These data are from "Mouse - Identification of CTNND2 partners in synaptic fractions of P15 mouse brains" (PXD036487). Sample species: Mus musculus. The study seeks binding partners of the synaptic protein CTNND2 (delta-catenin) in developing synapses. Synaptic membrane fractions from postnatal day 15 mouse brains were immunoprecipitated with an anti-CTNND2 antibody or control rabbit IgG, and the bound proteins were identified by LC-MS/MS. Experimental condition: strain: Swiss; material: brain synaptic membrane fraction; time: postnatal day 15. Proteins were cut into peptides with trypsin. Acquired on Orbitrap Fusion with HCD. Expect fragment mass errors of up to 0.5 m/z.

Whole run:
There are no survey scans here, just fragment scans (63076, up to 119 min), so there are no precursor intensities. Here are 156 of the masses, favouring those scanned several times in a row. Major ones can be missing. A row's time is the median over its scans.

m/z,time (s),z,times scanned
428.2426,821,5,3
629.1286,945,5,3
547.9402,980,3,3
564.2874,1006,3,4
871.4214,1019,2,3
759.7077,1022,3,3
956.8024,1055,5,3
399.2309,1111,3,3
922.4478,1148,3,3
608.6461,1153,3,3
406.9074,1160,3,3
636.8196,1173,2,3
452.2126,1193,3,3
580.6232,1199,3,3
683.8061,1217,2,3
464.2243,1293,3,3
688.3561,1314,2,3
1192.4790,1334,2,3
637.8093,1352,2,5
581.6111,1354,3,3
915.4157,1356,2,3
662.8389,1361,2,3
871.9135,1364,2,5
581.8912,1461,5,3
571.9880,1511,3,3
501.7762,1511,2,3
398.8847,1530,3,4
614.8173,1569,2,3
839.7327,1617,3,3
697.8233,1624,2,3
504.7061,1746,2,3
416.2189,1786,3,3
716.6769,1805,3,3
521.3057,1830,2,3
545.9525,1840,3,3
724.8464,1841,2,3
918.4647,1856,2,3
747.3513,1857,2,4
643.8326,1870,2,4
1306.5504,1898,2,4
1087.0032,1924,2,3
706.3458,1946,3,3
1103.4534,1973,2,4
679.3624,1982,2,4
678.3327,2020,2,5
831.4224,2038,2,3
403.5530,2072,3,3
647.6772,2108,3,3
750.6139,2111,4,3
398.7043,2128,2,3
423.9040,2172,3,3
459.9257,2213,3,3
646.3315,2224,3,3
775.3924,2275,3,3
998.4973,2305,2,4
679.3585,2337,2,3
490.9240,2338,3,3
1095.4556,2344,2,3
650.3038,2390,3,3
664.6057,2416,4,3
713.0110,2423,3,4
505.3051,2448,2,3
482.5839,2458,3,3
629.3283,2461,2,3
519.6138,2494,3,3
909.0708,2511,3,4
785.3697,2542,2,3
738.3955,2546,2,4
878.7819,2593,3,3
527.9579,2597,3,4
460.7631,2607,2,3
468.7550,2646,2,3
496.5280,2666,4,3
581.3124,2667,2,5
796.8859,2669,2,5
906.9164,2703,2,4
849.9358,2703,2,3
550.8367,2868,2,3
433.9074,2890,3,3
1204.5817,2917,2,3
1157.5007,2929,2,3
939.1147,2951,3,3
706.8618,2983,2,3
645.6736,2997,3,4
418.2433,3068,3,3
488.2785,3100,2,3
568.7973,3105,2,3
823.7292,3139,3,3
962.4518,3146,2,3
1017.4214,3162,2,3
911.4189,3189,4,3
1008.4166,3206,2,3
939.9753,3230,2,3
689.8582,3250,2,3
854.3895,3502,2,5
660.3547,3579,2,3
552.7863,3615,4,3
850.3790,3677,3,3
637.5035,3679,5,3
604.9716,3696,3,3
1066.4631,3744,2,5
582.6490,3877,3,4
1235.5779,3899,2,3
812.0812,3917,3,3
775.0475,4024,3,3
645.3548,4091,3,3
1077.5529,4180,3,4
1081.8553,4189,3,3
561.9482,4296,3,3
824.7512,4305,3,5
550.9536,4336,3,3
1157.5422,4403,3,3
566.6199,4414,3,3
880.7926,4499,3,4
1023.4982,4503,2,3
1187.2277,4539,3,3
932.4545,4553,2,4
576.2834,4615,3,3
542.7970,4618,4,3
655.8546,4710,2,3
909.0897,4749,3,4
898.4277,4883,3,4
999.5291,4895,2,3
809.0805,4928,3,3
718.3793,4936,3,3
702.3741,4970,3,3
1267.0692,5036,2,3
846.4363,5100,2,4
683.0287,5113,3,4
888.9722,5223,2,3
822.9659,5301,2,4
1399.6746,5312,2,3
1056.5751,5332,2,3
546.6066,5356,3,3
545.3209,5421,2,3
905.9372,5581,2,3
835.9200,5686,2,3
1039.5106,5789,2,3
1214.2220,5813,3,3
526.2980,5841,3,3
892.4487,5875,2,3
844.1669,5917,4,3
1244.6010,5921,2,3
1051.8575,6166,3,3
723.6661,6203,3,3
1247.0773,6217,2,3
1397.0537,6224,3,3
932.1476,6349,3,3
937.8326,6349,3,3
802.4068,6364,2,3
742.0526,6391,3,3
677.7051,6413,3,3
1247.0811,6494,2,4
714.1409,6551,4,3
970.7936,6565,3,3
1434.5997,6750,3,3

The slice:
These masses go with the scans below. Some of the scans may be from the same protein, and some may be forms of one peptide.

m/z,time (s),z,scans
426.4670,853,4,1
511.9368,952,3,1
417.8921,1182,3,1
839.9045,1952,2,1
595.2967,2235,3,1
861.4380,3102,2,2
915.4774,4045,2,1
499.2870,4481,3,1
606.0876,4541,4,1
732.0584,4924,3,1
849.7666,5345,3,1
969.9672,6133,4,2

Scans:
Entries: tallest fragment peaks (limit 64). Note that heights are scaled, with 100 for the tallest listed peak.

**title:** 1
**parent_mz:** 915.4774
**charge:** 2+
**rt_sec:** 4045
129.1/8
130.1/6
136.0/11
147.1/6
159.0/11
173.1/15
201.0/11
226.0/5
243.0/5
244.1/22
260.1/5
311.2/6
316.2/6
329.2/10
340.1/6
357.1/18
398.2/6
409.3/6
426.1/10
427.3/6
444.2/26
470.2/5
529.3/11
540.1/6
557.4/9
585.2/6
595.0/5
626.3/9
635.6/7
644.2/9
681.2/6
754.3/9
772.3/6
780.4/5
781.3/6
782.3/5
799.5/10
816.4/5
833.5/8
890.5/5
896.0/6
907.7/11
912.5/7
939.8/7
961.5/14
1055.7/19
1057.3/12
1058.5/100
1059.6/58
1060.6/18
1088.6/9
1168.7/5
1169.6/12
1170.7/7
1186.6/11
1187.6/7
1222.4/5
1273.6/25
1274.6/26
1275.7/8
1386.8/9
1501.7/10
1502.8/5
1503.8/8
Proposed peptide: SLQDLSQPGAEETTLLK
Match probability: 99%
Annotation: 129.1 [y_1-H2O+]; 147.1 [y_1+]; 173.1 [a_2+]; 201.0 [b_2+]; 243.0 [y_2-NH3+]; 260.1 [y_2+]; 311.2 [b_3-H2O+]; 329.2 [b_3+]; 426.1 [b_4-H2O+]; 444.2 [b_4+]; 529.3 [a_5+]; 540.1 [b_5-NH3+]; 557.4 [b_5+ or y_5-H2O+]; 626.3 [b_6-H2O+]; 644.2 [b_6+]; 754.3 [b_7-H2O+]; 772.3 [b_7+]; 816.4 [y_7-NH3+]; 833.5 [y_7+]; 961.5 [y_9+]; 1058.5 [y_10+]; 1059.6 [y_10+ isotope]; 1168.7 [y_11-H2O+]; 1169.6 [y_11-NH3+]; 1170.7 [y_11-NH3+ isotope]; 1186.6 [y_11+]; 1187.6 [y_11+ isotope]; 1273.6 [y_12+]; 1386.8 [y_13+]; 1501.7 [y_14+]; 1502.8 [y_14+ isotope]

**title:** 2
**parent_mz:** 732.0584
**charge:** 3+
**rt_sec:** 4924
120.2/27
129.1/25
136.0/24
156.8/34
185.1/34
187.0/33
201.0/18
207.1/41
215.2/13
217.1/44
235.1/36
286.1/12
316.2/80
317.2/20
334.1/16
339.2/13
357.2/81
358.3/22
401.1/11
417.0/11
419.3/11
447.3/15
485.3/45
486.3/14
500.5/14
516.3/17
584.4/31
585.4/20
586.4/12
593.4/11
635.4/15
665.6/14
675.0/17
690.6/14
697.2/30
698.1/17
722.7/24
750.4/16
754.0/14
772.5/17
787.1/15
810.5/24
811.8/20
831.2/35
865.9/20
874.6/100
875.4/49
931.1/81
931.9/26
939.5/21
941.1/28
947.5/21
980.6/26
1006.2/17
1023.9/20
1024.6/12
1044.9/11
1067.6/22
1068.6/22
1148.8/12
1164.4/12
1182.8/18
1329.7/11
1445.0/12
Proposed peptide: FSVISSEDFDQELIVKPIK
Match probability: 99%
Annotation: 129.1 [y_1-H2O+]; 207.1 [a_2+]; 217.1 [b_2-H2O+]; 235.1 [b_2+]; 316.2 [b_3-H2O+]; 334.1 [b_3+]; 339.2 [y_3-H2O+]; 357.2 [y_3+]; 358.3 [y_3+ isotope]; 447.3 [b_4+]; 485.3 [y_4+]; 486.3 [y_4+ isotope]; 516.3 [b_5-H2O+]; 584.4 [y_5+]; 665.6 [y_11++]; 750.4 [b_7+]; 810.5 [y_7+]; 831.2 [y_14++]; 874.6 [y_15++]; 931.1 [y_16++]; 939.5 [y_8+]; 980.6 [y_17++]; 1067.6 [y_9+]; 1182.8 [y_10+]; 1329.7 [y_11+]

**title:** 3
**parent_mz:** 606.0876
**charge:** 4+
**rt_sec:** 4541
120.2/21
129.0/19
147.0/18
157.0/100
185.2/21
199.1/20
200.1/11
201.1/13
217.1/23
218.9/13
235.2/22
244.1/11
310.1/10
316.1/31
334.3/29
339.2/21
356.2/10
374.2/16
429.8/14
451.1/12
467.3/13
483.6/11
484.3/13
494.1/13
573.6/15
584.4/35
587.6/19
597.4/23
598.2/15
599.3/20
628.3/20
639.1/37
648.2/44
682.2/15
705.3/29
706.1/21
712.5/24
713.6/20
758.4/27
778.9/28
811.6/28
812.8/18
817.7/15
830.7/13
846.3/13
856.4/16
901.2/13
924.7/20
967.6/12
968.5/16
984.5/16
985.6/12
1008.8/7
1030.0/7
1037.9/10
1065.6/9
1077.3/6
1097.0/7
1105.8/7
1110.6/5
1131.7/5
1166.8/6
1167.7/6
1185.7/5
Relative to scan 2, this peptide measures about 227.17 Da heavier. The peaks in common include that scan's b_2+ and b_3+. Shifted by that mass, divided by the ion's charge: that scan's y_3+ to 584.4 (y_5+ here), y_4+ to 712.5 (y_6+ here), y_5+ to 811.6 (y_7+ here), y_8+ to 1166.8 (y_10+ here), y_11++ to 778.9 (y_13++ here).
Proposed peptide: FSVISSEDFDQELIVKPIKVK
Match probability: 99%
Annotation: 120.2 [immonium F]; 147.0 [y_1+]; 217.1 [b_2-H2O+]; 235.2 [b_2+]; 316.1 [b_3-H2O+]; 334.3 [b_3+]; 374.2 [y_3+]; 584.4 [y_5+]; 628.3 [b_11++]; 639.1 [y_11-H2O++]; 648.2 [y_11++]; 712.5 [y_6+]; 778.9 [y_13++]; 811.6 [y_7+]; 901.2 [y_15++]; 924.7 [y_8+]; 984.5 [a_9+]; 1166.8 [y_10+]

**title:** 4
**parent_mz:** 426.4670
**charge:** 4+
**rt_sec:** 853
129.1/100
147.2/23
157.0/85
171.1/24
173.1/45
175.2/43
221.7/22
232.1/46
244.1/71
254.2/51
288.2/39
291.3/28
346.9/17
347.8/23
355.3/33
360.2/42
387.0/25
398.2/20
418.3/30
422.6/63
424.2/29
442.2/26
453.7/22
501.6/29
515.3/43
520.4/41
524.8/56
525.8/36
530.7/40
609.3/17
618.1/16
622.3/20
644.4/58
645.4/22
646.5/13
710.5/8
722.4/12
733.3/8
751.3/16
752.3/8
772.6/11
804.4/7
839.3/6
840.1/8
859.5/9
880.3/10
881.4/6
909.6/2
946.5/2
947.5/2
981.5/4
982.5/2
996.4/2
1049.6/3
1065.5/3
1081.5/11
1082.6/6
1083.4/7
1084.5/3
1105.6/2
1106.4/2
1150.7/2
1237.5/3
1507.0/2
Proposed peptide: LSVREHTEEDFKGR
Match probability: 99%
Annotation: 157.0 [y_1-H2O+]; 173.1 [a_2+]; 175.2 [y_1+]; 232.1 [y_2+]; 254.2 [y_4++]; 360.2 [y_3+]; 501.6 [y_12+++]; 530.7 [y_13+++]; 622.3 [y_5+]; 722.4 [b_6+]; 733.3 [y_6-H2O+]; 751.3 [y_6+]; 752.3 [y_6+ isotope]; 880.3 [y_7+]; 881.4 [y_7+ isotope]; 981.5 [y_8+]; 982.5 [y_8+ isotope]; 1081.5 [b_9+]; 1082.6 [b_9+ isotope]

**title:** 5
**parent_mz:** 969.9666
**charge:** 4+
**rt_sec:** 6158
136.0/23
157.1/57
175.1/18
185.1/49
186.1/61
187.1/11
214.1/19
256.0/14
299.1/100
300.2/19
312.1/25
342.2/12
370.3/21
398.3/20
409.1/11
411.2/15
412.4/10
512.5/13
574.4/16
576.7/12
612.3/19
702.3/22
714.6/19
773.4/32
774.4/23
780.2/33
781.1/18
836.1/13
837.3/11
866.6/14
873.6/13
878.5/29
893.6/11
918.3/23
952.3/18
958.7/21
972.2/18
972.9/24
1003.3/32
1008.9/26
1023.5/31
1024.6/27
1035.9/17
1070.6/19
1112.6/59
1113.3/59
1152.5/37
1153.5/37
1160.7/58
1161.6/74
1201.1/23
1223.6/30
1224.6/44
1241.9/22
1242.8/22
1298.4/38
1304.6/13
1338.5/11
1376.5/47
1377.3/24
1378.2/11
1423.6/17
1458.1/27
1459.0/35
Proposed peptide: AINVGTDYEYGVLNIHLTAYDMSLAESYAQYVHR
Match probability: 99%
Annotation: 136.0 [immonium Y]; 157.1 [y_1-H2O+ or a_2+]; 175.1 [y_1+]; 185.1 [b_2+]; 299.1 [b_3+]; 312.1 [y_2+]; 370.3 [a_4+]; 398.3 [b_4+]; 411.2 [y_3+]; 512.5 [y_8++]; 574.4 [y_4+]; 576.7 [y_9++]; 612.3 [y_10++]; 702.3 [y_5+]; 773.4 [y_6+]; 972.2 [y_25+++]; 1003.3 [y_17++]; 1023.5 [y_8+]; 1152.5 [y_9+]; 1160.7 [y_30+++]; 1223.6 [y_10+]; 1241.9 [y_21++]; 1298.4 [y_22++]; 1376.5 [y_24++]; 1423.6 [y_12+]; 1458.1 [y_25++]

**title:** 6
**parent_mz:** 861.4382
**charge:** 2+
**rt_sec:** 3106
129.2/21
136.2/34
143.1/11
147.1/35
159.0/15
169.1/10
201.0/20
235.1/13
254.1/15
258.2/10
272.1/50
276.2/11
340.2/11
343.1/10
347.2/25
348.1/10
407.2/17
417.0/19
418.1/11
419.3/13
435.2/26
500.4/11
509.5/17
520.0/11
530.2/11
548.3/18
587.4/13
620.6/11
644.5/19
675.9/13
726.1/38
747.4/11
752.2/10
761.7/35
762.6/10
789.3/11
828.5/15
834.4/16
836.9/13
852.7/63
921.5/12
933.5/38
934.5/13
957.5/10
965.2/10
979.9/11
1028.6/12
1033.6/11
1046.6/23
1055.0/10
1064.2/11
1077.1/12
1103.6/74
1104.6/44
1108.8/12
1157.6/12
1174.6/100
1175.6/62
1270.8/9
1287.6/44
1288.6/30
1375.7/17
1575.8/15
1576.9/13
Proposed peptide: EAAYLAGLVSREDAEK
Match probability: 99%
Annotation: 129.2 [y_1-H2O+]; 136.2 [immonium Y]; 147.1 [y_1+]; 201.0 [b_2+]; 254.1 [b_3-H2O+]; 258.2 [y_2-H2O+]; 272.1 [b_3+]; 276.2 [y_2+]; 347.2 [y_3+]; 407.2 [a_4+]; 435.2 [b_4+]; 530.2 [b_5-H2O+]; 548.3 [b_5+]; 644.5 [y_12++]; 726.1 [y_13++]; 747.4 [y_6+]; 761.7 [y_14++]; 789.3 [b_8+]; 834.4 [y_7+]; 852.7 [prec-H2O++]; 933.5 [y_8+]; 934.5 [y_8+ isotope]; 957.5 [b_10-H2O+]; 1046.6 [y_9+]; 1103.6 [y_10+]; 1104.6 [y_10+ isotope]; 1157.6 [y_11-NH3+]; 1174.6 [y_11+]; 1175.6 [y_11+ isotope]; 1287.6 [y_12+]; 1288.6 [y_12+ isotope]; 1375.7 [b_13+]; 1575.8 [b_15+]; 1576.9 [b_15+ isotope]

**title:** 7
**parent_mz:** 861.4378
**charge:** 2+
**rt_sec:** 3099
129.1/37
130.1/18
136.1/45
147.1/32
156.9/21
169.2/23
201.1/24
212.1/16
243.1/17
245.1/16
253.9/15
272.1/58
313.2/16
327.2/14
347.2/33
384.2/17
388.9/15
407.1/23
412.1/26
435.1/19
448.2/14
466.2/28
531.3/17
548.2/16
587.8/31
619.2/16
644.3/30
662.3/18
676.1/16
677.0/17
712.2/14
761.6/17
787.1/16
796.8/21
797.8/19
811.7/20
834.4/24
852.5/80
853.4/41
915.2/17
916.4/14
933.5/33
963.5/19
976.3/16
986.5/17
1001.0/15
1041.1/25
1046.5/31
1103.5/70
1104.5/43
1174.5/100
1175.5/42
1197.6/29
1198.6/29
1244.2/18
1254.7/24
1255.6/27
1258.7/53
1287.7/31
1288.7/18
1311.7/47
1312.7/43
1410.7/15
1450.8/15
Same precursor as scan 6 and at about the same time. Recurring here: scan 6's y_7+, y_8+, y_9+, y_10+, y_11+, y_12+, y_12++ and y_14++.
Proposed peptide: EAAYLAGLVSREDAEK
Match probability: 99%
Annotation: 129.1 [y_1-H2O+]; 136.1 [immonium Y]; 147.1 [y_1+]; 201.1 [b_2+]; 272.1 [b_3+]; 347.2 [y_3+]; 407.1 [a_4+]; 435.1 [b_4+]; 548.2 [b_5+]; 587.8 [y_11++]; 619.2 [b_6+]; 644.3 [y_12++]; 761.6 [y_14++]; 796.8 [y_15++]; 834.4 [y_7+]; 852.5 [prec-H2O++]; 933.5 [y_8+]; 1046.5 [y_9+]; 1103.5 [y_10+]; 1104.5 [y_10+ isotope]; 1174.5 [y_11+]; 1175.5 [y_11+ isotope]; 1287.7 [y_12+]; 1288.7 [y_12+ isotope]; 1450.8 [y_13+]

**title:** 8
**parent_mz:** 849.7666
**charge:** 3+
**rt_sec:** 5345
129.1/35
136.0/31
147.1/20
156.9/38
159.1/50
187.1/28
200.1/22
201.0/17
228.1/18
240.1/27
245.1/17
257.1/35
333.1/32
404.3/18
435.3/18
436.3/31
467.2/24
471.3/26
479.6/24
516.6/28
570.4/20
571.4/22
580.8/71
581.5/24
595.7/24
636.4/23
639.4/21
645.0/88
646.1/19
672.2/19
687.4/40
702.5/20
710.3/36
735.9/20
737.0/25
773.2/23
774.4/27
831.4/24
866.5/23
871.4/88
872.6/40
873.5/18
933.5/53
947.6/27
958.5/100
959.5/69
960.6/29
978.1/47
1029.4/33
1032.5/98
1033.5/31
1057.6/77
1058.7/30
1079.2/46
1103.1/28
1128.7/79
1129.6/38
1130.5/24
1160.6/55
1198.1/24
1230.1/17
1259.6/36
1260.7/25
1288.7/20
Proposed peptide: WQRFEDAVQQMAVSPSGALLWK
Match probability: 99%
Annotation: 129.1 [y_1-H2O+]; 147.1 [y_1+]; 159.1 [immonium W]; 333.1 [y_2+]; 436.3 [y_8++]; 467.2 [b_7++]; 471.3 [b_3+]; 580.8 [b_9++]; 645.0 [b_10++]; 687.4 [y_6+]; 710.3 [b_11++]; 737.0 [b_12-H2O++]; 774.4 [y_7+]; 871.4 [y_8+]; 872.6 [y_8+ isotope]; 933.5 [b_7+]; 958.5 [y_9+]; 1032.5 [b_8+]; 1033.5 [b_8+ isotope]; 1057.6 [y_10+]; 1058.7 [y_10+ isotope]; 1128.7 [y_11+]; 1129.6 [y_11+ isotope]; 1160.6 [b_9+]; 1259.6 [y_12+]; 1260.7 [y_12+ isotope]; 1288.7 [b_10+]

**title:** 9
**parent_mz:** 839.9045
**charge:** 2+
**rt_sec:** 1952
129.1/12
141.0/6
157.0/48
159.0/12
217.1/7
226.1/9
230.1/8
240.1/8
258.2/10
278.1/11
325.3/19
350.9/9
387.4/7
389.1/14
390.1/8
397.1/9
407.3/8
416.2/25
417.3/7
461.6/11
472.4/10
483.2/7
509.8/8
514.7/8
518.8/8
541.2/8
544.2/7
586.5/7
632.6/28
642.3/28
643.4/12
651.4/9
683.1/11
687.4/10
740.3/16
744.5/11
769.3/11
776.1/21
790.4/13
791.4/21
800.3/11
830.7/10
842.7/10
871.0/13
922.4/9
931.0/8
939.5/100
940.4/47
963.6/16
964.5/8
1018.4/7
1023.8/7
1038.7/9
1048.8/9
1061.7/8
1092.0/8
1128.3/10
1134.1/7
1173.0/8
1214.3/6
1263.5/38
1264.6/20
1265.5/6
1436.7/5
Proposed peptide: ASEQPQVPAEPGPESR
Match probability: 90%
Annotation: 141.0 [b_2-H2O+]; 157.0 [y_1-H2O+]; 159.0 [b_2+]; 416.2 [b_4+]; 417.3 [b_4+ isotope]; 632.6 [y_12++]; 642.3 [y_6+]; 643.4 [y_6+ isotope]; 687.4 [y_13-H2O++]; 740.3 [b_7+]; 830.7 [prec-H2O++]; 922.4 [y_9-NH3+]; 939.5 [y_9+]; 940.4 [y_9+ isotope]; 1263.5 [y_12+]; 1264.6 [y_12+ isotope]

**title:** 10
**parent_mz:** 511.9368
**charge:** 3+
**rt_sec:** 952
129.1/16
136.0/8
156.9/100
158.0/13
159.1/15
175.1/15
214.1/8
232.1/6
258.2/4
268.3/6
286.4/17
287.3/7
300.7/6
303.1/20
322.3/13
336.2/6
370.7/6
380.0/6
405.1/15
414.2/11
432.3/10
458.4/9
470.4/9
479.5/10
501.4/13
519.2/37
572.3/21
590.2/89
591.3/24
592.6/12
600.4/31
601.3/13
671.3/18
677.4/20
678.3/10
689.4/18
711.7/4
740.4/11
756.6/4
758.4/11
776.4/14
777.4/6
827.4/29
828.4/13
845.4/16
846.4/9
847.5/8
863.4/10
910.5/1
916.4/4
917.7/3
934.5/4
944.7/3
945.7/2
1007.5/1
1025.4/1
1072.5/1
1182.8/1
Proposed peptide: LRGSSVASSVASEQR
Match probability: 99%
Annotation: 175.1 [y_1+]; 300.7 [b_6++]; 303.1 [y_2+]; 336.2 [b_7++]; 370.7 [b_8-H2O++]; 414.2 [b_4+ or y_3-H2O+]; 432.3 [y_3+ or y_8++]; 519.2 [y_4+]; 572.3 [y_5-H2O+ or a_6+]; 590.2 [y_5+]; 591.3 [y_5+ isotope]; 600.4 [b_6+]; 601.3 [b_6+ isotope]; 689.4 [y_6+]; 740.4 [b_8-H2O+]; 758.4 [b_8+]; 776.4 [y_7+]; 777.4 [y_7+ isotope]; 827.4 [b_9-H2O+]; 828.4 [b_9-H2O+ isotope]; 845.4 [b_9+]; 846.4 [b_9+ isotope]; 863.4 [y_8+]; 916.4 [y_9-H2O+]; 934.5 [y_9+]; 944.7 [b_10+]; 945.7 [b_10+ isotope]

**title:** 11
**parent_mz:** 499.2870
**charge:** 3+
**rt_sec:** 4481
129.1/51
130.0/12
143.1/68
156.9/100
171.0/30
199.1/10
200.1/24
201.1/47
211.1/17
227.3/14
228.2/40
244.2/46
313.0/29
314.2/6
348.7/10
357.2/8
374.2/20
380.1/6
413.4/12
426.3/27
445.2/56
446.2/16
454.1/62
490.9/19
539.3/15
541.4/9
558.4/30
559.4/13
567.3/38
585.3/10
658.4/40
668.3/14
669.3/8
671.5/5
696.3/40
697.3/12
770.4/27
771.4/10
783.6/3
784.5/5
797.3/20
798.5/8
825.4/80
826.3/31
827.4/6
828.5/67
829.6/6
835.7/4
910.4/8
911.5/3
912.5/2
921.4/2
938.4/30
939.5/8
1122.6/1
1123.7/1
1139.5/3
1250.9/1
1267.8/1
Proposed peptide: ARPELEELLAKLN
Match probability: 99%
Annotation: 200.1 [a_2+]; 211.1 [b_2-NH3+]; 348.7 [b_6++]; 357.2 [y_3-NH3+]; 374.2 [y_3+]; 413.4 [b_7++]; 426.3 [a_4+]; 445.2 [y_4+]; 446.2 [y_4+ isotope]; 454.1 [b_4+]; 539.3 [a_5+]; 541.4 [y_5-NH3+]; 558.4 [y_5+]; 559.4 [y_5+ isotope]; 567.3 [b_5+]; 671.5 [y_6+]; 696.3 [b_6+]; 697.3 [b_6+ isotope]; 825.4 [b_7+]; 826.3 [b_7+ isotope]; 921.4 [b_8-NH3+]; 938.4 [b_8+]; 939.5 [b_8+ isotope]; 1122.6 [b_10+]

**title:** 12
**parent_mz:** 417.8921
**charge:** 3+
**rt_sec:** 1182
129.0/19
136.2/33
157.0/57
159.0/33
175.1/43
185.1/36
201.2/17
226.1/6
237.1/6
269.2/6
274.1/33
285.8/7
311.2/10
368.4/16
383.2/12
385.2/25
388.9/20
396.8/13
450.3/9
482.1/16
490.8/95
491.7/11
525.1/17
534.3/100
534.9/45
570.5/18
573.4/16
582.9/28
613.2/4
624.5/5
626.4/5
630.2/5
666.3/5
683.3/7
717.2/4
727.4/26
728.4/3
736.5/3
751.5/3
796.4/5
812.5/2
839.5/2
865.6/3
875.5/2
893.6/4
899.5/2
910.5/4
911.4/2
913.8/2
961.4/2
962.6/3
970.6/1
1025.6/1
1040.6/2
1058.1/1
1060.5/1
Proposed peptide: SPSPRPNMPIR
Match probability: 99%
Annotation: 157.0 [a_2+]; 175.1 [y_1+]; 185.1 [b_2+]; 383.2 [y_10-H2O+++ or y_10-NH3+++]; 385.2 [y_3+]; 388.9 [y_10+++]; 490.8 [y_8++]; 525.1 [b_5+ or y_9-H2O++]; 534.3 [y_9++]; 582.9 [y_10++]; 630.2 [y_5+]; 727.4 [y_6+]; 728.4 [y_6+ isotope]; 736.5 [b_7+]

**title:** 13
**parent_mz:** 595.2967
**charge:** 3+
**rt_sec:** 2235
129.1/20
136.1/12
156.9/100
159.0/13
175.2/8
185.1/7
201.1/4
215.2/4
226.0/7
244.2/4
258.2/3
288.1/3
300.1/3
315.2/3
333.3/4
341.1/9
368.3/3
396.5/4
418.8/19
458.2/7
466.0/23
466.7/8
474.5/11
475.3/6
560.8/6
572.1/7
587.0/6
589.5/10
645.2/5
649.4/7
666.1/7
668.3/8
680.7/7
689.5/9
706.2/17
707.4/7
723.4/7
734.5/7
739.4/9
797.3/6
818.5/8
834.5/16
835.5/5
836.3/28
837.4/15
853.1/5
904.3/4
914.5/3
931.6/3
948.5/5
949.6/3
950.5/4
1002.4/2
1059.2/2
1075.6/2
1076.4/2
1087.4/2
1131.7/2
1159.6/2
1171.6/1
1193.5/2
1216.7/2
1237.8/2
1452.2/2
Proposed peptide: RYGITDKNPAGDYWK
Match probability: 99%
Annotation: 129.1 [a_1+ or y_1-H2O+]; 136.1 [immonium Y]; 159.0 [immonium W]; 315.2 [y_2-H2O+]; 333.3 [y_2+]; 418.8 [y_7++]; 466.0 [b_8-H2O++]; 466.7 [y_8-H2O++ or b_8-NH3++]; 474.5 [b_8++]; 589.5 [prec-H2O+++]; 668.3 [y_5+]; 706.2 [b_6+]; 739.4 [y_6+]; 818.5 [y_7-H2O+]; 834.5 [b_7+]; 835.5 [b_7+ isotope]; 836.3 [y_7+]; 837.4 [y_7+ isotope]; 948.5 [b_8+]; 949.6 [b_8+ isotope]; 950.5 [y_8+]; 1193.5 [y_10+]

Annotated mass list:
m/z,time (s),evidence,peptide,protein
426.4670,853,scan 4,LSVREHTEEDFKGR,Mrpl48
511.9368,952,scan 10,LRGSSVASSVASEQR,Tecpr2
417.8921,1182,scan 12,SPSPRPNMPIR,Ythdc2
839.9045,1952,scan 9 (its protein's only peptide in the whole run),ASEQPQVPAEPGPESR,Sema6b (rests on one peptide)
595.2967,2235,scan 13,RYGITDKNPAGDYWK,Tecpr2
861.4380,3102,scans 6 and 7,EAAYLAGLVSREDAEK,Hspa12b
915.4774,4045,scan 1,SLQDLSQPGAEETTLLK,Tecpr2
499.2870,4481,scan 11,ARPELEELLAKLN,Mrpl48
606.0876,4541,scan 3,FSVISSEDFDQELIVKPIKVK,Tecpr2
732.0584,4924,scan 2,FSVISSEDFDQELIVKPIK,Tecpr2
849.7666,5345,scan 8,WQRFEDAVQQMAVSPSGALLWK,Tecpr2
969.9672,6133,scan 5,AINVGTDYEYGVLNIHLTAYDMSLAESYAQYVHR,Mrpl48

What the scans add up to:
- Scans 1, 2, 3, 8, 10 and 13: 6 peptides of MKIAA0297 protein (Tecpr2, Q6ZQE1). These scans cover residues 401-415, 452-472, 800-816, 865-886 and 1357-1371 of its 1431 residues.
- Scans 4, 5 and 11: 3 peptides of Large ribosomal subunit protein mL48 (Mrpl48, Q8JZS9). These scans cover residues 78-111, 183-196 and 199-211 of its 211 residues.